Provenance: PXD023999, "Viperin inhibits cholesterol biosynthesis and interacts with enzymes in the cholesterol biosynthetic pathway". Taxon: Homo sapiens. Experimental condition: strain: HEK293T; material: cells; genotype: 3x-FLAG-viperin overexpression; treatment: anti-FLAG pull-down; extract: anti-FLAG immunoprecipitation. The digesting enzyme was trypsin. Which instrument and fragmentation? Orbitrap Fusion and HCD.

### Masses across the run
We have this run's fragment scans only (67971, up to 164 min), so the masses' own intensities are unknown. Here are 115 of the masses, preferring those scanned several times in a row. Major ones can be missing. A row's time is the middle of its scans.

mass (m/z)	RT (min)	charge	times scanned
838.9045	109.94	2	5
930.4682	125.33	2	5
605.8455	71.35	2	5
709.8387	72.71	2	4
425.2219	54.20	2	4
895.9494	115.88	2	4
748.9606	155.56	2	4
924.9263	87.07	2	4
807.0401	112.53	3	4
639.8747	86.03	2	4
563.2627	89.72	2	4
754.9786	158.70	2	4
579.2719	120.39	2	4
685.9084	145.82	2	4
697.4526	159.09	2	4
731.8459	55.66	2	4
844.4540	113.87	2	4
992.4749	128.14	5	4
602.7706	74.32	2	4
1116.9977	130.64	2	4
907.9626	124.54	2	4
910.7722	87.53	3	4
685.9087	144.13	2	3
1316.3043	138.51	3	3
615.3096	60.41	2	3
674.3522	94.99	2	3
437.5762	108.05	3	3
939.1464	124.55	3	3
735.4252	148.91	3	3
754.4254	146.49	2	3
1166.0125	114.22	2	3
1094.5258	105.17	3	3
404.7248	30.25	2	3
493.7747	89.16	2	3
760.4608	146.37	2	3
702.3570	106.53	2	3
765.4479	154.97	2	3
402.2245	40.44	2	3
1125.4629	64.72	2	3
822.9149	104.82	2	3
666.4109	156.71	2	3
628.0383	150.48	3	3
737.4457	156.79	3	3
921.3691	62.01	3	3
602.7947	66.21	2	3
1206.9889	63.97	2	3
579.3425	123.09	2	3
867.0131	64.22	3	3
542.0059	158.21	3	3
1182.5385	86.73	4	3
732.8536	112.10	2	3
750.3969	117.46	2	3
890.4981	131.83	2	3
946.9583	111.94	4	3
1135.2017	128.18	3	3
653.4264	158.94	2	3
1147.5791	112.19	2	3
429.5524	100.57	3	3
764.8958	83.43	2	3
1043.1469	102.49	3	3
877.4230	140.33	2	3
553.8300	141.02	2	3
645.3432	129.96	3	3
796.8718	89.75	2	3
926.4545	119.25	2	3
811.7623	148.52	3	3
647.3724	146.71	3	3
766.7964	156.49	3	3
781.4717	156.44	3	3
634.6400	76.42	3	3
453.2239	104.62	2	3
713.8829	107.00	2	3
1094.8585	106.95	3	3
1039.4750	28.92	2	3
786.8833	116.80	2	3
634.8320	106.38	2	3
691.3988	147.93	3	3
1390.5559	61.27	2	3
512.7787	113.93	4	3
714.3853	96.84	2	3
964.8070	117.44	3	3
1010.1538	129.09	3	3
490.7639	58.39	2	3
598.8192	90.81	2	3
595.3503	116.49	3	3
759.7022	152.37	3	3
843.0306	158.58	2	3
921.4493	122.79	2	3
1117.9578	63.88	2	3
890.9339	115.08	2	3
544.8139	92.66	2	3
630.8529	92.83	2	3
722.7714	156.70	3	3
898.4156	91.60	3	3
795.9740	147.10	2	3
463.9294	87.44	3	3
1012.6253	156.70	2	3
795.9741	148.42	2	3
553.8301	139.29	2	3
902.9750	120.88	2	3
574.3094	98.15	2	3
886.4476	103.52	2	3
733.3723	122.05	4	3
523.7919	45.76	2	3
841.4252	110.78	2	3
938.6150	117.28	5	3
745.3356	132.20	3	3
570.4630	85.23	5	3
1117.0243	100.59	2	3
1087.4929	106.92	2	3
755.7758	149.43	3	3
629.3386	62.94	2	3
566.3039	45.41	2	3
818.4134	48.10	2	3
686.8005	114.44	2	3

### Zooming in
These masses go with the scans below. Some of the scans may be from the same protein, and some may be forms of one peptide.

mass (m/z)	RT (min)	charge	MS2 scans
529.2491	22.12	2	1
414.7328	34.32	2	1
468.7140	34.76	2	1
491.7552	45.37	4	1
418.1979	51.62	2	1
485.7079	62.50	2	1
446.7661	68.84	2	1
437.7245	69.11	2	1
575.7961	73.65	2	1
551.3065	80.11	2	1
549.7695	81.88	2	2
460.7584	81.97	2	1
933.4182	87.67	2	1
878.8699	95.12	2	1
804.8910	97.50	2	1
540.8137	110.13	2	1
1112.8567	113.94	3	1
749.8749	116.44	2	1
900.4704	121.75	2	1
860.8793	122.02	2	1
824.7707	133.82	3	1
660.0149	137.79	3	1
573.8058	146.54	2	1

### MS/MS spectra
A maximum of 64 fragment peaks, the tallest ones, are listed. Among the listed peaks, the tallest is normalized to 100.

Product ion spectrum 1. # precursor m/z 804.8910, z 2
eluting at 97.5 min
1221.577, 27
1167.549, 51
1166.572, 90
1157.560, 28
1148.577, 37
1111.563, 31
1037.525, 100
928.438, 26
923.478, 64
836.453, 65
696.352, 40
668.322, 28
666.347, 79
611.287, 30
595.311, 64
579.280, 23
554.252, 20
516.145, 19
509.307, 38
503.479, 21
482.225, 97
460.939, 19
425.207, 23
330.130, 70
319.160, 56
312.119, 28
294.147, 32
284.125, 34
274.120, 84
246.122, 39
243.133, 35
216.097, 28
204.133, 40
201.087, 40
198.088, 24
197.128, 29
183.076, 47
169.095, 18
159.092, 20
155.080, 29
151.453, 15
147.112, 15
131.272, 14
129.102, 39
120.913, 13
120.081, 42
Assignments:
m/z 147.112: y1 +K
m/z 204.133: y2 +G
m/z 319.160: y3 +D
m/z 482.225: y4 +Y
m/z 595.311: y5 +L
m/z 666.347: y6 +A
m/z 836.453: y8 +GL
m/z 923.478: y9 +S
m/z 1037.525: y10 +N
m/z 1166.572: y11 +E
m/z 201.087: b2 +EA
m/z 330.130: b3 +E
m/z 129.102: y1-H2O
m/z 183.076: b2-H2O
m/z 312.119: b3-H2O
m/z 425.207: b4-H2O
m/z 554.252: b5-H2O
m/z 243.133: EL internal
Peptide candidates: {"EAELENSGLALYDGK": "very strong, 99%"}
Protein: Zinc finger CCHC domain-containing protein 8 (ZCCHC8, Q6NZY4)

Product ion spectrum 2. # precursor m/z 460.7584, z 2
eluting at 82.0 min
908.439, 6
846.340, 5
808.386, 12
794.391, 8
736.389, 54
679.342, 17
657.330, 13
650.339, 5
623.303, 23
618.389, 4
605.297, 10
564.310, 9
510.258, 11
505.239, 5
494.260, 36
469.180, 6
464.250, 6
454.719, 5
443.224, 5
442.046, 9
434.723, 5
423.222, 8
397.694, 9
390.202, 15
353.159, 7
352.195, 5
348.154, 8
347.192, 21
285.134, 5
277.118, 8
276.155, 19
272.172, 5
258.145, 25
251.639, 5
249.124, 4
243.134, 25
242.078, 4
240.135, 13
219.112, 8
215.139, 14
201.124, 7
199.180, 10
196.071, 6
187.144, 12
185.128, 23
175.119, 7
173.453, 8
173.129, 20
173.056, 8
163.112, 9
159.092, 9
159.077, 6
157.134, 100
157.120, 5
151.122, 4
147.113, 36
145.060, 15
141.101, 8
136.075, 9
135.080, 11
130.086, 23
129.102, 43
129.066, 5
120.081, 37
Assignments:
m/z 147.113: y1 +K
m/z 276.155: y2 +E
m/z 347.192: y3 +A
m/z 494.260: y4 +F
m/z 623.303: y5 +E
m/z 736.389: y6 +L
m/z 185.128: b2 +AI
m/z 129.102: y1-H2O
m/z 130.086: y1-NH3
m/z 258.145: y2-H2O
m/z 605.297: y5-H2O
m/z 157.134: a2
m/z 215.139: LE-CO internal
m/z 219.112: FA internal
m/z 243.134: LE internal
m/z 249.124: EF-CO internal
m/z 277.118: EF internal
m/z 348.154: EFA internal
m/z 390.202: LEF internal
m/z 120.081: immonium F
Peptide candidates: {"AILEFAEK": "very strong, 99%"}
Protein: Tyrosine-protein phosphatase non-receptor type 9 (PTPN9, P43378)

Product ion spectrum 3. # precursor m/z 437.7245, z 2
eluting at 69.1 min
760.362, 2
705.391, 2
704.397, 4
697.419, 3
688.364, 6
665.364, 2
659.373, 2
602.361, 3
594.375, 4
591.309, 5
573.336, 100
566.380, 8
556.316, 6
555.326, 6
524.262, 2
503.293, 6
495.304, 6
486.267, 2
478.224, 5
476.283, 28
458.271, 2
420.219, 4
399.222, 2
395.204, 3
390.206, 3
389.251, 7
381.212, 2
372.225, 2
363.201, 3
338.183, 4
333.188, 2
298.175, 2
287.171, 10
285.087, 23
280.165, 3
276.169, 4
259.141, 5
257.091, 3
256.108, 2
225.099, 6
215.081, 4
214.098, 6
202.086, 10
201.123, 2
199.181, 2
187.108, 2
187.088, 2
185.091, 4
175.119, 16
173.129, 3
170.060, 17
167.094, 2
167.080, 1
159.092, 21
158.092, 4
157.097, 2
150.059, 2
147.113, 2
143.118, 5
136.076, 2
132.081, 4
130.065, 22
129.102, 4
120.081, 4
Assignments:
m/z 175.119: y1 +R
m/z 276.169: y2 +T
m/z 389.251: y3 +L
m/z 476.283: y4 +S
m/z 573.336: y5 +P
m/z 287.171: y5^2
m/z 688.364: y6 +D
m/z 158.092: y1-NH3
m/z 259.141: y2-NH3
m/z 372.225: y3-NH3
m/z 458.271: y4-H2O
m/z 555.326: y5-H2O
m/z 157.097: PS-CO internal
m/z 167.080: PS-H2O internal
m/z 173.129: SL-CO internal
m/z 185.091: PS internal
m/z 201.123: SL internal
m/z 280.165: PSL-H2O internal
m/z 298.175: PSL internal
m/z 399.222: PSLT internal
m/z 159.092: immonium W
Peptide candidates: {"WDPSLTR": "very strong, 99%"}
Protein: Mannosyl-oligosaccharide glucosidase (MOGS, Q13724)

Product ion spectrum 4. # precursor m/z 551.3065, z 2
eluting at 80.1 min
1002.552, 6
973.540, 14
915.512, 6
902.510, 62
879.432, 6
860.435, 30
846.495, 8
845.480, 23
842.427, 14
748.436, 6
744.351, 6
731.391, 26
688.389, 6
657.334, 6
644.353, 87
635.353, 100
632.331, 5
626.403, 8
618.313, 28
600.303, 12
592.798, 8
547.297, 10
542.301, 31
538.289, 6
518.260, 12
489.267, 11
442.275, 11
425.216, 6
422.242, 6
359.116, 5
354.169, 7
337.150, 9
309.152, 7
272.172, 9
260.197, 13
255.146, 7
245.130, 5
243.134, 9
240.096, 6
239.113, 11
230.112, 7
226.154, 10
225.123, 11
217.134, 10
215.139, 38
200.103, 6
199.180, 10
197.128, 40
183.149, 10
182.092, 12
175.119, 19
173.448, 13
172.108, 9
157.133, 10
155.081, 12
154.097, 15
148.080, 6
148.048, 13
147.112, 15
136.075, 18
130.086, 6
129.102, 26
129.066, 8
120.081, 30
Assignments:
m/z 175.119: y1 +R
m/z 425.216: y3 +SY
m/z 538.289: y4 +L
m/z 635.353: y5 +P
m/z 748.436: y6 +L
m/z 845.480: y7 +P
m/z 902.510: y8 +G
m/z 973.540: y9 +A
m/z 200.103: b2 +QA
m/z 182.092: b2-H2O
m/z 239.113: b3-H2O
m/z 240.096: b3-NH3
m/z 337.150: b4-NH3
m/z 547.297: b6-NH3
m/z 172.108: a2
m/z 542.301: precursor-H2O^2
m/z 136.075: immonium Y
Peptide candidates: {"QAGPLPLSYR": "very strong, 99%"}
Protein: Mannosyl-oligosaccharide glucosidase (MOGS, Q13724)

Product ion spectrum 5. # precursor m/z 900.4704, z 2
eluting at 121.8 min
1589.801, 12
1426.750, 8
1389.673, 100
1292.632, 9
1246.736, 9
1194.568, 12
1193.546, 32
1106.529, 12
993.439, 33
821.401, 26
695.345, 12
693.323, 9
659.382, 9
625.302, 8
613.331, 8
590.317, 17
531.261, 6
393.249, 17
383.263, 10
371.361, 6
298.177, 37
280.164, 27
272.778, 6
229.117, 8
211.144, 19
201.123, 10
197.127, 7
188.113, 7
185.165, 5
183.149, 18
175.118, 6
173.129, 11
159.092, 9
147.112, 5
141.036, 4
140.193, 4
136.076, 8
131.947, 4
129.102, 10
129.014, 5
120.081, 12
Assignments:
m/z 175.118: y1 +R
m/z 693.323: y6
m/z 821.401: y7 +Q
m/z 993.439: y9 +GD
m/z 1106.529: y10 +L
m/z 1193.546: y11 +S
m/z 1292.632: y12 +V
m/z 1389.673: y13 +P
m/z 695.345: y13^2
m/z 1589.801: y15 +SL
m/z 211.144: b2 +PL
m/z 298.177: b3 +S
m/z 280.164: b3-H2O
m/z 393.249: b4-H2O
m/z 183.149: a2
m/z 173.129: LS-CO internal
m/z 197.127: PV internal
m/z 201.123: LS internal
Peptide candidates: {"PLSLPVSLGDQASISC[+57.0215]R": "very strong, 99%"}

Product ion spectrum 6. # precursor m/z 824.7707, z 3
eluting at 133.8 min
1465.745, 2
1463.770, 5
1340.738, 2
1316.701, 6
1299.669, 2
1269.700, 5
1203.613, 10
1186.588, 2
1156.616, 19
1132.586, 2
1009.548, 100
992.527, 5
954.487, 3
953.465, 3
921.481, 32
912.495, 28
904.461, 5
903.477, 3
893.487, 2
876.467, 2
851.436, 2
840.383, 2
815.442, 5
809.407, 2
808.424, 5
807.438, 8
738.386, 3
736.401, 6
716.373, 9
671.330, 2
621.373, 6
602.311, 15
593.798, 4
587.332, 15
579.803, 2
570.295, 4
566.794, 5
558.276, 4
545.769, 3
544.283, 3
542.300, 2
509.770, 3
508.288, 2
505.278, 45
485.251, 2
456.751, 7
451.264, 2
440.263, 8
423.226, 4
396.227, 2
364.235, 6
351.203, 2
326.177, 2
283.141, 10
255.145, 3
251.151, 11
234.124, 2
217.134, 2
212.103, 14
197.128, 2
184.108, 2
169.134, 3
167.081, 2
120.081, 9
Assignments:
m/z 440.263: y4
m/z 587.332: y5 +F
m/z 716.373: y6 +E
m/z 815.442: y7 +V
m/z 912.495: y8 +P
m/z 456.751: y8^2
m/z 1009.548: y9 +P
m/z 505.278: y9^2
m/z 1156.616: y10 +F
m/z 1269.700: y11 +L
m/z 1340.738: y12 +A
m/z 251.151: b2 +LH
m/z 364.235: b3 +L
m/z 451.264: b4 +S
m/z 508.288: b5 +G
m/z 621.373: b6 +I
m/z 736.401: b7 +D
m/z 807.438: b8 +A
m/z 921.481: b9 +N
m/z 509.770: b10^2 +P
m/z 1132.586: b11 +N
m/z 566.794: b11^2
m/z 1203.613: b12 +A
m/z 602.311: b12^2
m/z 1316.701: b13 +L
m/z 1463.770: b14 +F
m/z 255.145: y2-NH3
m/z 992.527: y9-NH3
m/z 217.134: b4-H2O^2
m/z 903.477: b9-H2O
m/z 904.461: b9-NH3
m/z 558.276: b11-NH3^2
m/z 1186.588: b12-NH3
m/z 593.798: b12-NH3^2
m/z 1299.669: b13-NH3
m/z 893.487: a9
m/z 169.134: PV-CO internal
m/z 184.108: NP-CO internal
m/z 197.128: PV internal
m/z 212.103: NP internal
m/z 283.141: ANP internal
m/z 396.227: PNAL internal
m/z 423.226: PPVE internal
m/z 570.295: PPVEF internal
m/z 120.081: immonium F
Peptide candidates: {"LHLSGIDANPNALFPPVEFPAPR": "very strong, 99%"}
Protein: Fatty acid synthase (FASN, P49327)

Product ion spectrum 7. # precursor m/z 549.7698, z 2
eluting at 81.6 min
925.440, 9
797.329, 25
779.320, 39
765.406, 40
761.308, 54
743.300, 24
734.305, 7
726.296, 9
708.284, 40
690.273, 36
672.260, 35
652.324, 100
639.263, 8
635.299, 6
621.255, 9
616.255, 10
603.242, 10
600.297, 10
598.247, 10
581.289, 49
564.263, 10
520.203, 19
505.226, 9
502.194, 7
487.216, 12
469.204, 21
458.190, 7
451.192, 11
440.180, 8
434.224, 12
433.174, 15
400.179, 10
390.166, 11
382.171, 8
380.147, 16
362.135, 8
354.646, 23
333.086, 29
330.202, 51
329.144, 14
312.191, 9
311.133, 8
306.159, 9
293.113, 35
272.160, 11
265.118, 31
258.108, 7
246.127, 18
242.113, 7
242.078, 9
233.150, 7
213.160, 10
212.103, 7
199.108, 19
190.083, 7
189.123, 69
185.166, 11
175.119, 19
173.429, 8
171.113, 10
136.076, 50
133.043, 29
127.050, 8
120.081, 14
Assignments:
m/z 189.123: y2 +VA
m/z 293.113: b2 +YE
m/z 380.147: b3 +S
m/z 639.263: b6 +STA
m/z 726.296: b7 +S
m/z 797.329: b8 +A
m/z 171.113: y2-H2O
m/z 362.135: b3-H2O
m/z 621.255: b6-H2O
m/z 708.284: b7-H2O
m/z 779.320: b8-H2O
m/z 265.118: a2
m/z 272.160: SAL internal
m/z 136.076: immonium Y
Peptide candidates: {"YESSTASALVA": "very strong, 99%"}
Protein: Small ribosomal subunit protein uS15 (RPS13, P62277)
Apparently also in the isolation window: GDC[+57.0215]LAFQMR, charge 2, m/z 549.25; its peaks: y1 175.119, y2 306.159, b3 333.086, y4 581.289, y5 652.324, y6 765.406, y7 925.440

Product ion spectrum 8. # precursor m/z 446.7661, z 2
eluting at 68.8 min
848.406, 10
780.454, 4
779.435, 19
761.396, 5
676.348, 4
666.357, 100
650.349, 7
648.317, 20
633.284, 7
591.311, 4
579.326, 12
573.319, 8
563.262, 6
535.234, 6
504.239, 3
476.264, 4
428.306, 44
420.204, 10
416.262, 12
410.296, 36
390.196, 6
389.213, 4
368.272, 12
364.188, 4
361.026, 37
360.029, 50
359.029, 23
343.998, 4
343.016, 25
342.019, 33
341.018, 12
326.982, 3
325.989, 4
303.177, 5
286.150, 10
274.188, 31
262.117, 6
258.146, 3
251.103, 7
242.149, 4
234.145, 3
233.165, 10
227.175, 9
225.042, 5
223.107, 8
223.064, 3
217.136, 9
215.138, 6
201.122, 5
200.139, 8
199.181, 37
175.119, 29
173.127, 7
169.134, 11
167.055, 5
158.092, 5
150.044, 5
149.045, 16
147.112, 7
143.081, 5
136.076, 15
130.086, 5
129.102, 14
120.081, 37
Assignments:
m/z 175.119: y1 +R
m/z 303.177: y2 +Q
m/z 416.262: y3 +I
m/z 579.326: y4 +Y
m/z 666.357: y5 +S
m/z 779.435: y6 +L
m/z 227.175: b2 +LL
m/z 158.092: y1-NH3
m/z 286.150: y2-NH3
m/z 199.181: a2
m/z 364.188: LSY internal
m/z 136.076: immonium Y
Peptide candidates: {"LLSYIQR": "very strong, 99%"}
Protein: Deoxynucleoside triphosphate triphosphohydrolase SAMHD1 (SAMHD1, Q9Y3Z3)

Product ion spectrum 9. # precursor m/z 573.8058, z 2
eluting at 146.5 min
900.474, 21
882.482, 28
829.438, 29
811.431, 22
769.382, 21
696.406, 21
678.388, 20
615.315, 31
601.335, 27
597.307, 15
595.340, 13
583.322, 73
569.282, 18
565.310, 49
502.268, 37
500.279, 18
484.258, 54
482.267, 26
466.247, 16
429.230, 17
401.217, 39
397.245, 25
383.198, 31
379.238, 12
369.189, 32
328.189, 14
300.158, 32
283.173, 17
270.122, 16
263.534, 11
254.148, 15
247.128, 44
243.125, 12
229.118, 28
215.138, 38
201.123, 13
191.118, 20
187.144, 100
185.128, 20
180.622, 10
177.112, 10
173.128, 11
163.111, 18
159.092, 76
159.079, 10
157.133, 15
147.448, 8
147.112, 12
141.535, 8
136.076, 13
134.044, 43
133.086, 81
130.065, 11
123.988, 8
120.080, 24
Assignments:
m/z 134.044: y1 +D
m/z 247.128: y2 +I
m/z 215.138: b2 +TL
m/z 401.217: b3 +W
m/z 502.268: b4 +T
m/z 601.335: b5 +V
m/z 829.438: b7 +LD
m/z 900.474: b8 +A
m/z 229.118: y2-H2O
m/z 300.158: y3-H2O
m/z 484.258: b4-H2O
m/z 583.322: b5-H2O
m/z 696.406: b6-H2O
m/z 811.431: b7-H2O
m/z 882.482: b8-H2O
m/z 187.144: a2
m/z 157.133: AI-CO internal
m/z 173.128: TV-CO internal
m/z 185.128: AI internal
m/z 201.123: TV internal
m/z 429.230: TVLD internal
m/z 159.092: immonium W
Peptide candidates: {"TLWTVLDAID": "very strong, 99%"}
Protein: Phosphoglycerate mutase 1 (PGAM1, P18669) (or a close relative)

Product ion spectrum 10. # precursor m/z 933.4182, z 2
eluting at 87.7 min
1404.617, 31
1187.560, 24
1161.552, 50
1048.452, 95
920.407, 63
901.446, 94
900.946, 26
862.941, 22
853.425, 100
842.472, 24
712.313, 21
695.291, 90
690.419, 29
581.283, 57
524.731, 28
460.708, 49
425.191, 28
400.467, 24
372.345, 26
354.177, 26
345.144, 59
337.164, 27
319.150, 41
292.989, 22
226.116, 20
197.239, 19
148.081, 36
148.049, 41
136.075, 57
Assignments:
m/z 345.144: y2 +YY
m/z 337.164: b3 +HAQ
m/z 695.291: b6 +PTC[+57.0215]
m/z 425.191: b8^2 +PG
m/z 920.407: b9 +A
m/z 460.708: b9^2
m/z 1048.452: b10 +Q
m/z 524.731: b10^2
m/z 1161.552: b11 +L
m/z 581.283: b11^2
m/z 319.150: b3-H2O
m/z 1404.617: b13-H2O
m/z 354.177: PGAQ internal
m/z 136.075: immonium Y
Peptide candidates: {"HAQPTC[+57.0215]PGAQLC[+57.0215]TVYY": "strong, 90%"}
Protein: Fatty acid synthase (FASN, P49327)

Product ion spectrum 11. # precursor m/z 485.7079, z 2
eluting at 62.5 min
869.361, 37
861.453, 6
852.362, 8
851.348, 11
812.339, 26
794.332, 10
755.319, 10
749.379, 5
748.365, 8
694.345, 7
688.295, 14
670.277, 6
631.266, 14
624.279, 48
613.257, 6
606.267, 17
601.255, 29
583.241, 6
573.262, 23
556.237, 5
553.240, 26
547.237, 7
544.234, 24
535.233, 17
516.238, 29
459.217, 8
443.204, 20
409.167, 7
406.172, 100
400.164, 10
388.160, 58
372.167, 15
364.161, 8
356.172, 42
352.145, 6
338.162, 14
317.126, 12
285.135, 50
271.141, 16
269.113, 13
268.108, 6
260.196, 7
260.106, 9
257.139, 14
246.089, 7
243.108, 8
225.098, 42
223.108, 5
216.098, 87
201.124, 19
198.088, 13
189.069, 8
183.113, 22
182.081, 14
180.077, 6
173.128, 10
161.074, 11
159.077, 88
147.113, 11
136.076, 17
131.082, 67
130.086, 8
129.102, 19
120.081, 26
Assignments:
m/z 182.081: y1 +Y
m/z 269.113: y2 +S
m/z 406.172: y3 +H
m/z 553.240: y4 +F
m/z 624.279: y5 +A
m/z 755.319: y6 +M
m/z 812.339: y7 +G
m/z 869.361: y8 +G
m/z 159.077: b2 +TG
m/z 216.098: b3 +G
m/z 388.160: y3-H2O
m/z 535.233: y4-H2O
m/z 606.267: y5-H2O
m/z 794.332: y7-H2O
m/z 851.348: y8-H2O
m/z 198.088: b3-H2O
m/z 400.164: b5-H2O
m/z 547.237: b6-H2O
m/z 131.082: a2
m/z 161.074: GM-CO internal
m/z 189.069: GM internal
m/z 225.098: HS internal
m/z 246.089: GGM internal
m/z 257.139: FH-CO internal
m/z 260.106: GMA internal
m/z 285.135: FH internal
m/z 317.126: GGMA internal
m/z 356.172: AFH internal
m/z 372.167: FHS internal
m/z 443.204: AFHS internal
m/z 120.081: immonium F
m/z 136.076: immonium Y
Peptide candidates: {"TGGMAFHSY": "very strong, 99%"}
Protein: Fatty acid synthase (FASN, P49327)

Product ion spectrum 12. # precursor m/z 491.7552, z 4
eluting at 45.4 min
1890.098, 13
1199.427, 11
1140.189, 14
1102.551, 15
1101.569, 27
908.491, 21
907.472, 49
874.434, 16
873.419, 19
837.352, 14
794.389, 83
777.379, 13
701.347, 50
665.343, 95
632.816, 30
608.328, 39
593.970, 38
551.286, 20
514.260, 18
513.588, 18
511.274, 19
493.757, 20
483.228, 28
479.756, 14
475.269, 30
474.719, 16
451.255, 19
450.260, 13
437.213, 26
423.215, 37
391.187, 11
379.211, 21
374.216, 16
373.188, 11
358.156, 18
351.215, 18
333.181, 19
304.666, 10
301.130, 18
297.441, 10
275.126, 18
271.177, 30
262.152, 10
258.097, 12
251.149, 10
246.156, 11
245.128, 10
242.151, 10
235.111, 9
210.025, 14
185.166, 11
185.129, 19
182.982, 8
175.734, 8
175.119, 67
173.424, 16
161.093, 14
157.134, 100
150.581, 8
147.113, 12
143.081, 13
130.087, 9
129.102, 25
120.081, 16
Assignments:
m/z 175.119: y1 +R
m/z 246.156: y2 +A
m/z 374.216: y3 +Q
m/z 511.274: y4 +H
m/z 608.328: y5 +P
m/z 304.666: y5^2
m/z 665.343: y6 +G
m/z 333.181: y6^2
m/z 794.389: y7 +E
m/z 907.472: y8 +L
m/z 1101.569: y10 +GH
m/z 551.286: y10^2
m/z 632.816: y11^2 +Y
m/z 701.347: y12^2 +H
m/z 513.588: y13^3 +H
m/z 593.970: y16^3 +GAL
m/z 185.129: b2 +AL
m/z 242.151: b3 +G
m/z 777.379: y7-NH3
m/z 514.260: y9-NH3^2
m/z 157.134: a2
m/z 251.149: LH internal
m/z 275.126: HH internal
m/z 301.130: HY internal
m/z 379.211: GALH internal
m/z 437.213: GHLE internal
Peptide candidates: {"ALGALHHYGHLEGPHQAR": "very strong, 99%"}
Protein: Mannosyl-oligosaccharide glucosidase (MOGS, Q13724)

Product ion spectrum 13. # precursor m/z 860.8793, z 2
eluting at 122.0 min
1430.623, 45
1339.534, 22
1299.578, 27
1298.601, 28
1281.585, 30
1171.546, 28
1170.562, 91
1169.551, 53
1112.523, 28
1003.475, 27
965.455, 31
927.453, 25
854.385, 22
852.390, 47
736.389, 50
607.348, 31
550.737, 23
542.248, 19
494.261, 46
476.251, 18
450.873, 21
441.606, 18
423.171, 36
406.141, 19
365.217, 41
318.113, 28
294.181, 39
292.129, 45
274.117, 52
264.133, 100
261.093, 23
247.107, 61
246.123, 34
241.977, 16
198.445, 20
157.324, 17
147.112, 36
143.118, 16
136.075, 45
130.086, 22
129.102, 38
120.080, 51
Assignments:
m/z 147.112: y1 +K
m/z 294.181: y2 +F
m/z 365.217: y3 +A
m/z 494.261: y4 +E
m/z 607.348: y5 +L
m/z 736.389: y6 +E
m/z 965.455: y8 +ND
m/z 1112.523: y9 +F
m/z 1169.551: y10 +G
m/z 1298.601: y11 +E
m/z 292.129: b2 +QY
m/z 423.171: b3 +M
m/z 129.102: y1-H2O
m/z 130.086: y1-NH3
m/z 476.251: y4-H2O
m/z 274.117: b2-H2O
m/z 406.141: b3-NH3
m/z 1339.534: b11-NH3
m/z 264.133: a2
m/z 261.093: ME internal
m/z 318.113: MEG internal
m/z 120.080: immonium F
m/z 136.075: immonium Y
Peptide candidates: {"QYMEGFNDELEAFK": "very strong, 99%"}
Protein: Hsp90 co-chaperone Cdc37 (CDC37, Q16543)

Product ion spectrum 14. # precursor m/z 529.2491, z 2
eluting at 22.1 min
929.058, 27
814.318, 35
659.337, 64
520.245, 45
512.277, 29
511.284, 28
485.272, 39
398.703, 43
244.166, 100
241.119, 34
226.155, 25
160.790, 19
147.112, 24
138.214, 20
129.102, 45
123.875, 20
Assignments:
m/z 147.112: y1 +K
m/z 244.166: y2 +P
m/z 485.272: y5 +PGS
m/z 659.337: y7 +SS
m/z 398.703: y8^2 +H
m/z 129.102: y1-H2O
m/z 226.155: y2-H2O
m/z 520.245: precursor-H2O^2
Peptide candidates: {"SSSHSSPGSPK": "very strong, 99%"}
Protein: Zinc finger CCHC domain-containing protein 8 (ZCCHC8, Q6NZY4)

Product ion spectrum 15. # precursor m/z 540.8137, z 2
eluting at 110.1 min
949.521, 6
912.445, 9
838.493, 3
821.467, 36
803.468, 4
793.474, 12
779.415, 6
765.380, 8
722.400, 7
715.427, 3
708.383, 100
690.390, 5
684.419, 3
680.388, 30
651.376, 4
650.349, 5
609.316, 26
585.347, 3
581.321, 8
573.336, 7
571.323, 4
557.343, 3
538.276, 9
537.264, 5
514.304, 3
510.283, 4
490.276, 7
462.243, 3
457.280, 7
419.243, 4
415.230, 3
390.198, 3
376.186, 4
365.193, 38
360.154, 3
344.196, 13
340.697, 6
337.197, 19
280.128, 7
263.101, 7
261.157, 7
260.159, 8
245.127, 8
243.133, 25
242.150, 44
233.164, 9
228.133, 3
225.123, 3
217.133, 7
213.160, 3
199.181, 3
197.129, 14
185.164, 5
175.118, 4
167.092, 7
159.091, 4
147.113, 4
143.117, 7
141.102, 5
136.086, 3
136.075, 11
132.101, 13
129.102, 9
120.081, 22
Assignments:
m/z 132.101: y1 +L
m/z 260.159: y2 +Q
m/z 228.133: b3 +AVG
m/z 365.193: b4 +H
m/z 462.243: b5 +P
m/z 609.316: b6 +F
m/z 708.383: b7 +V
m/z 821.467: b8 +I
m/z 949.521: b9 +Q
m/z 242.150: y2-H2O
m/z 243.133: y2-NH3
m/z 803.468: b8-H2O
m/z 143.117: a2
m/z 337.197: a4
m/z 581.321: a6
m/z 680.388: a7
m/z 793.474: a8
m/z 185.164: VI-CO internal
m/z 213.160: VI internal
m/z 217.133: PF-CO internal
m/z 245.127: PF internal
m/z 344.196: PFV internal
m/z 457.280: PFVI internal
m/z 120.081: immonium F
Peptide candidates: {"AVGHPFVIQL": "very strong, 99%"}
Protein: Exportin-1 (XPO1, O14980)

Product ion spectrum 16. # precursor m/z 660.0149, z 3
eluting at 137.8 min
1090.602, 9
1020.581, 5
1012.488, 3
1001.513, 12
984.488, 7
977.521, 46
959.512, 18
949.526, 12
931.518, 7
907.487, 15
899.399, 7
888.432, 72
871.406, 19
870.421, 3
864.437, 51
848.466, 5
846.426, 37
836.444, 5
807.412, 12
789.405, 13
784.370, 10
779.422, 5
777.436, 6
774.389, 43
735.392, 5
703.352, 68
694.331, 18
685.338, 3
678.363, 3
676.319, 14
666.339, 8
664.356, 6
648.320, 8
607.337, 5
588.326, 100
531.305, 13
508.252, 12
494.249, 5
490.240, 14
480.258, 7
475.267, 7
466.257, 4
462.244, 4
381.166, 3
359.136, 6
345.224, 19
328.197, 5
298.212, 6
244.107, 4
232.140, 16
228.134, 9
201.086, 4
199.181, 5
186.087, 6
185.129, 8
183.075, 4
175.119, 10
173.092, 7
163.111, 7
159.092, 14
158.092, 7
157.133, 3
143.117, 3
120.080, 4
Assignments:
m/z 175.119: y1 +R
m/z 232.140: y2 +G
m/z 345.224: y3 +I
m/z 531.305: y4 +W
m/z 588.326: y5 +G
m/z 703.352: y6 +D
m/z 774.389: y7 +A
m/z 888.432: y8 +N
m/z 1001.513: y9 +L
m/z 201.086: b2 +EA
m/z 508.252: b5 +LGH
m/z 694.331: b6 +W
m/z 807.412: b7 +L
m/z 864.437: b8 +G
m/z 977.521: b9 +L
m/z 1090.602: b10 +L
m/z 158.092: y1-NH3
m/z 328.197: y3-NH3
m/z 685.338: y6-H2O
m/z 870.421: y8-H2O
m/z 871.406: y8-NH3
m/z 984.488: y9-NH3
m/z 183.075: b2-H2O
m/z 490.240: b5-H2O
m/z 676.319: b6-H2O
m/z 789.405: b7-H2O
m/z 846.426: b8-H2O
m/z 959.512: b9-H2O
m/z 480.258: b9-H2O^2
m/z 173.092: a2
m/z 666.339: a6
m/z 779.422: a7
m/z 836.444: a8
m/z 949.526: a9
m/z 157.133: AL-CO internal
m/z 185.129: AL internal
m/z 186.087: NA internal
m/z 228.134: LN internal
m/z 244.107: GW internal
m/z 359.136: DGW internal
m/z 381.166: GHW internal
m/z 494.249: LGHW internal
m/z 159.092: immonium W
Peptide candidates: {"EALGHWLGLLNADGWIGR": "very strong, 99%"}
Protein: Mannosyl-oligosaccharide glucosidase (MOGS, Q13724)

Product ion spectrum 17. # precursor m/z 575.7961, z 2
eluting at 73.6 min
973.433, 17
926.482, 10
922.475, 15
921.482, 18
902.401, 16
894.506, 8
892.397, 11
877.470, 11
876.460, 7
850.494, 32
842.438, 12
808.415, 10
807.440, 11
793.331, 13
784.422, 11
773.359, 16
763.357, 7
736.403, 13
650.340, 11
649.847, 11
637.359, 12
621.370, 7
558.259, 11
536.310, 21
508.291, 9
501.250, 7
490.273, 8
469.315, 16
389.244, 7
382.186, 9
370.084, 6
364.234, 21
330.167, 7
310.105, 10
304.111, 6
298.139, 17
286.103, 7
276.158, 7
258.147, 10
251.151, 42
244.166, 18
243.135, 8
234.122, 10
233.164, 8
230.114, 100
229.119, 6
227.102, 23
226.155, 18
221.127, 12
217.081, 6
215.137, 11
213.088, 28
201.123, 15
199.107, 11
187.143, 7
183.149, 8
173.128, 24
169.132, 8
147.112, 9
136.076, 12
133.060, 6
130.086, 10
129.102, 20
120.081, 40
Relative to scan 6, this peptide measures about 1321.71 Da lighter. Recurring here: that scan's b2, b3, b5, b6, b7, b8 and b9.
Assignments:
m/z 133.060: y1 +N
m/z 230.114: y2 +P
m/z 251.151: b2 +LH
m/z 364.234: b3 +L
m/z 508.291: b5 +SG
m/z 621.370: b6 +I
m/z 736.403: b7 +D
m/z 807.440: b8 +A
m/z 921.482: b9 +N
m/z 213.088: y2-NH3
m/z 490.273: b5-H2O
m/z 501.250: b10-NH3^2
m/z 258.147: LSG internal
Peptide candidates: {"LHLSGIDANPN": "very strong, 99%"}
Protein: Fatty acid synthase (FASN, P49327)

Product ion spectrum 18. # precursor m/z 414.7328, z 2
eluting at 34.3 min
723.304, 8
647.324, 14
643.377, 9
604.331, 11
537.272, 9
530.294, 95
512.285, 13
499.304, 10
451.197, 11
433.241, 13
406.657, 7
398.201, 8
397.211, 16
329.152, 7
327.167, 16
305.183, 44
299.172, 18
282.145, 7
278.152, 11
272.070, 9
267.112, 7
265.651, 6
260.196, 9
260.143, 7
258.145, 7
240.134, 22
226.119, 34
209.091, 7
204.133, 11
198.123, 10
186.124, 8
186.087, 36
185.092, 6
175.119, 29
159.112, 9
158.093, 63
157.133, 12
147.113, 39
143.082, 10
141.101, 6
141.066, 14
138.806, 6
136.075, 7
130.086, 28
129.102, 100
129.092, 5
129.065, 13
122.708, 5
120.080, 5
Assignments:
m/z 147.113: y1 +K
m/z 204.133: y2 +G
m/z 305.183: y3 +T
m/z 433.241: y4 +Q
m/z 530.294: y5 +P
m/z 265.651: y5^2
m/z 643.377: y6 +I
m/z 186.087: b2 +NA
m/z 299.172: b3 +I
m/z 129.102: y1-H2O
m/z 130.086: y1-NH3
m/z 186.124: y2-H2O
m/z 512.285: y5-H2O
m/z 282.145: b3-NH3
m/z 158.093: a2
m/z 198.123: PQ-CO internal
m/z 226.119: PQ internal
m/z 327.167: PQT internal
Peptide candidates: {"NAIPQTGK": "very strong, 99%"}
Protein: Nuclear transcription factor Y subunit beta (NFYB, P25208)

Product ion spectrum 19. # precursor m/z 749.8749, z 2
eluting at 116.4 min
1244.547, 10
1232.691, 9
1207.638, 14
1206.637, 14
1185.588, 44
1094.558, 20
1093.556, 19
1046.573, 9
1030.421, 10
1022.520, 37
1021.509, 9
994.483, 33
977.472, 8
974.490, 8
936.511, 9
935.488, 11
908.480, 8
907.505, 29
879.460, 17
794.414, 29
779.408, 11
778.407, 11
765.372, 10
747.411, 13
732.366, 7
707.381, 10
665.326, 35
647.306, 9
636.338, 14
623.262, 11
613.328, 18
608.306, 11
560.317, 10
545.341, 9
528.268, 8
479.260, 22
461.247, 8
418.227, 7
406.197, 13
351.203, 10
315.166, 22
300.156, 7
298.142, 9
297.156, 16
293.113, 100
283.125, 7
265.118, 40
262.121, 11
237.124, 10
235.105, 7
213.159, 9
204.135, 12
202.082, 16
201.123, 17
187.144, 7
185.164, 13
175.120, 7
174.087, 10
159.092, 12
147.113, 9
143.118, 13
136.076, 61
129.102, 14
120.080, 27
Assignments:
m/z 147.113: y1 +K
m/z 204.135: y2 +G
m/z 351.203: y3 +F
m/z 479.260: y5 +GA
m/z 608.306: y6 +E
m/z 665.326: y7 +G
m/z 778.407: y8 +L
m/z 879.460: y9 +T
m/z 994.483: y10 +D
m/z 1093.556: y11 +V
m/z 1206.637: y12 +I
m/z 293.113: b2 +YE
m/z 406.197: b3 +I
m/z 129.102: y1-H2O
m/z 265.118: a2
m/z 185.164: IV-CO internal
m/z 213.159: IV internal
m/z 300.156: LGE internal
m/z 120.080: immonium F
m/z 136.076: immonium Y
m/z 779.408: y8 isotope
m/z 1094.558: y11 isotope
m/z 1207.638: y12 isotope
Peptide candidates: {"YEIVDTLGEGAFGK": "very strong, 99%"}
Protein: Dual specificity protein kinase CLK4 (CLK4, Q9HAZ1) (or a close relative)

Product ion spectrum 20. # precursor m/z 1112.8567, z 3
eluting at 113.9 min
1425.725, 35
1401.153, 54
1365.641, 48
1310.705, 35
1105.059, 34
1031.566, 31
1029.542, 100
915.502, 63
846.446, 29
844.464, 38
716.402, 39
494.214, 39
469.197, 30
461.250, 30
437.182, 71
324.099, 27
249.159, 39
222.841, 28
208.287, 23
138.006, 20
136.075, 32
Assignments:
m/z 461.250: y4
m/z 716.402: y7 +AAL
m/z 844.464: y8 +Q
m/z 915.502: y9 +A
m/z 1029.542: y10 +N
m/z 1310.705: y13 +PAL
m/z 1425.725: y14 +N[+0.9840]
m/z 1365.641: y25^2
m/z 1401.153: y26^2 +A
m/z 437.182: b3 +IYC[+57.0215]
m/z 249.159: a2
m/z 324.099: YC[+57.0215] internal
m/z 136.075: immonium Y
Peptide candidates: {"IYC[+57.0215]VAC[+57.0215]QELDSDVDKDN[+0.9840]PALNAQAALSQAR": "moderate, 70%", "IYC[+57.0215]VAC[+57.0215]Q[+0.9840]ELDSDVDKDNPALNAQAALSQAR": "very weak, 10%"}
Protein: Protein ZNRD2 (ZNRD2, O60232), if the peptide is right

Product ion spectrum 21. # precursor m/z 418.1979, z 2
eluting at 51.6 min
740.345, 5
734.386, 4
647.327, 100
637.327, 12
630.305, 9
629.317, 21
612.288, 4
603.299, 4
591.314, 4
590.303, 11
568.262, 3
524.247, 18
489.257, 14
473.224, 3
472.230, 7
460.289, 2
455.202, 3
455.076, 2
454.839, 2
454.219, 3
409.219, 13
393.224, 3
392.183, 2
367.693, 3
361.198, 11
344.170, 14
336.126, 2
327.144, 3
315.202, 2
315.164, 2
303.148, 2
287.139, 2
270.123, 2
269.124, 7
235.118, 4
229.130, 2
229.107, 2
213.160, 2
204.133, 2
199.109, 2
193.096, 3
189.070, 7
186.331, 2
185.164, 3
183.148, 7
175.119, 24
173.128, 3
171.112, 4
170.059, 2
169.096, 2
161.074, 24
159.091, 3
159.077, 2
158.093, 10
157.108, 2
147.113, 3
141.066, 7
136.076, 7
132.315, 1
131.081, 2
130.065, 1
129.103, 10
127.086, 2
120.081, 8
Assignments:
m/z 175.119: y1 +R
m/z 361.198: y2 +W
m/z 489.257: y3 +Q
m/z 590.303: y4 +T
m/z 647.327: y5 +G
m/z 189.070: b2 +GM
m/z 157.108: y1-H2O
m/z 158.093: y1-NH3
m/z 344.170: y2-NH3
m/z 472.230: y3-NH3
m/z 287.139: y4-NH3^2
m/z 629.317: y5-H2O
m/z 630.305: y5-NH3
m/z 315.164: y5-H2O^2
m/z 161.074: a2
m/z 131.081: GT-CO internal
m/z 141.066: GT-H2O internal
m/z 159.077: GT internal
m/z 159.091: immonium W
Peptide candidates: {"GMGTQWR": "very strong, 99%"}
Protein: Fatty acid synthase (FASN, P49327)

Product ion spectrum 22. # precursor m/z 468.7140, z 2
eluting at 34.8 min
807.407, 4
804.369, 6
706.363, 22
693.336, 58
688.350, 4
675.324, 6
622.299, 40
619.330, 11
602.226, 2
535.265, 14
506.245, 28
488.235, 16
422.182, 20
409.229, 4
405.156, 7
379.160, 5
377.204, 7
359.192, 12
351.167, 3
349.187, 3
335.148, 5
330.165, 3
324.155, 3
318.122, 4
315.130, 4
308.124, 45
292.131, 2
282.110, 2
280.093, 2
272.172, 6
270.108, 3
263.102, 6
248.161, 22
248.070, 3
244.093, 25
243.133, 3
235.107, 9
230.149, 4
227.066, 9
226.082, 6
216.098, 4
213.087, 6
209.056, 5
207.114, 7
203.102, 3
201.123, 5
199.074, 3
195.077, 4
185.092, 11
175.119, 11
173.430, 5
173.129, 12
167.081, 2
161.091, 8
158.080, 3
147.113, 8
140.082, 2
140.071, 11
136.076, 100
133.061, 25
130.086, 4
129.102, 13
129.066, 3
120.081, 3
Assignments:
m/z 175.119: y1 +R
m/z 335.148: y2 +C[+57.0215]
m/z 422.182: y3 +S
m/z 535.265: y4 +I
m/z 622.299: y5 +S
m/z 693.336: y6 +A
m/z 244.093: b2 +DQ
m/z 315.130: b3 +A
m/z 318.122: y2-NH3
m/z 405.156: y3-NH3
m/z 675.324: y6-H2O
m/z 804.369: y7-NH3
m/z 226.082: b2-H2O
m/z 227.066: b2-NH3
m/z 216.098: a2
m/z 359.192: ASIS internal
Peptide candidates: {"DQASISC[+57.0215]R": "very strong, 99%"}

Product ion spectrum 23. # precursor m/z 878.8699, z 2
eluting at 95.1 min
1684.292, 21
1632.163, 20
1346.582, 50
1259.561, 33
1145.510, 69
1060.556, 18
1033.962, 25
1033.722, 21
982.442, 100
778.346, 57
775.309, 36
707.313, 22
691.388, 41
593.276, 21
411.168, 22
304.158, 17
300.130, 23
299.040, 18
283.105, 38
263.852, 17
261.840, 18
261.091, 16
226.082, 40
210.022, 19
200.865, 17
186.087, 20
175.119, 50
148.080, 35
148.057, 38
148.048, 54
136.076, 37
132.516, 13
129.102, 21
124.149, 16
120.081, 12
Assignments:
m/z 175.119: y1 +R
m/z 304.158: y2 +E
m/z 593.276: y5 +SAM
m/z 707.313: y6 +N
m/z 778.346: y7 +A
m/z 982.442: y9 +GF
m/z 1145.510: y10 +Y
m/z 1259.561: y11 +N
m/z 1346.582: y12 +S
m/z 226.082: b3 +GN[-17.0265]A
m/z 283.105: b4 +G
m/z 411.168: b5 +Q
m/z 775.309: b8 +SNY
m/z 186.087: GQ internal
m/z 261.091: ME internal
m/z 120.081: immonium F
m/z 136.076: immonium Y
Peptide candidates: {"GN[-17.0265]AGQSNYGFANSAMER": "moderate, 70%"}
Protein: Fatty acid synthase (FASN, P49327), if the peptide is right

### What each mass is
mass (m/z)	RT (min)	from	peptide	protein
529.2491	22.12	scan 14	SSSHSSPGSPK	ZCCHC8
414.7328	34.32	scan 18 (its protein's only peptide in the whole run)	NAIPQTGK	NFYB (rests on one peptide)
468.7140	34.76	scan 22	DQASISC[+57.0215]R	-
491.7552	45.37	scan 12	ALGALHHYGHLEGPHQAR	MOGS
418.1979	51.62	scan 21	GMGTQWR	FASN
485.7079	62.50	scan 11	TGGMAFHSY	FASN
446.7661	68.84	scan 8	LLSYIQR	SAMHD1
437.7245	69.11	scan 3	WDPSLTR	MOGS
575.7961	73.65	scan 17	LHLSGIDANPN	FASN
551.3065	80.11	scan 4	QAGPLPLSYR	MOGS
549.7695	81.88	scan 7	YESSTASALVA	RPS13
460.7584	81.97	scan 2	AILEFAEK	PTPN9
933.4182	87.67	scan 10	HAQPTC[+57.0215]PGAQLC[+57.0215]TVYY	FASN
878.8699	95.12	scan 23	GN[-17.0265]AGQSNYGFANSAMER (uncertain)	FASN, if the peptide is right
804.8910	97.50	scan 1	EAELENSGLALYDGK	ZCCHC8
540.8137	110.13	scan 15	AVGHPFVIQL	XPO1
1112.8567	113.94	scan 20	IYC[+57.0215]VAC[+57.0215]QELDSDVDKDN[+0.9840]PALNAQAALSQAR (uncertain)	ZNRD2, if the peptide is right
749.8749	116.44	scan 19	YEIVDTLGEGAFGK	CLK4 (or a close relative)
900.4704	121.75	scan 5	PLSLPVSLGDQASISC[+57.0215]R	-
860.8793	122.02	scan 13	QYMEGFNDELEAFK	CDC37
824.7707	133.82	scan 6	LHLSGIDANPNALFPPVEFPAPR	FASN
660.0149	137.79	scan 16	EALGHWLGLLNADGWIGR	MOGS
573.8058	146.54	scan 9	TLWTVLDAID	PGAM1 (or a close relative)

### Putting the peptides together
- Scans 1 and 14: 2 peptides of Zinc finger CCHC domain-containing protein 8 (ZCCHC8, Q6NZY4). These scans cover residues 325-339 and 419-429 of its 707 residues.
- Scans 3, 4, 12 and 16: 4 peptides of Mannosyl-oligosaccharide glucosidase (MOGS, Q13724). These scans cover residues 462-486, 552-561 and 762-779 of its 837 residues.
- Scans 6, 10, 11, 17 and 21: 5 peptides of Fatty acid synthase (FASN, P49327). These scans cover residues 498-504, 677-685, 803-825 and 1553-1568 of its 2511 residues. Scan 23 may belong here too.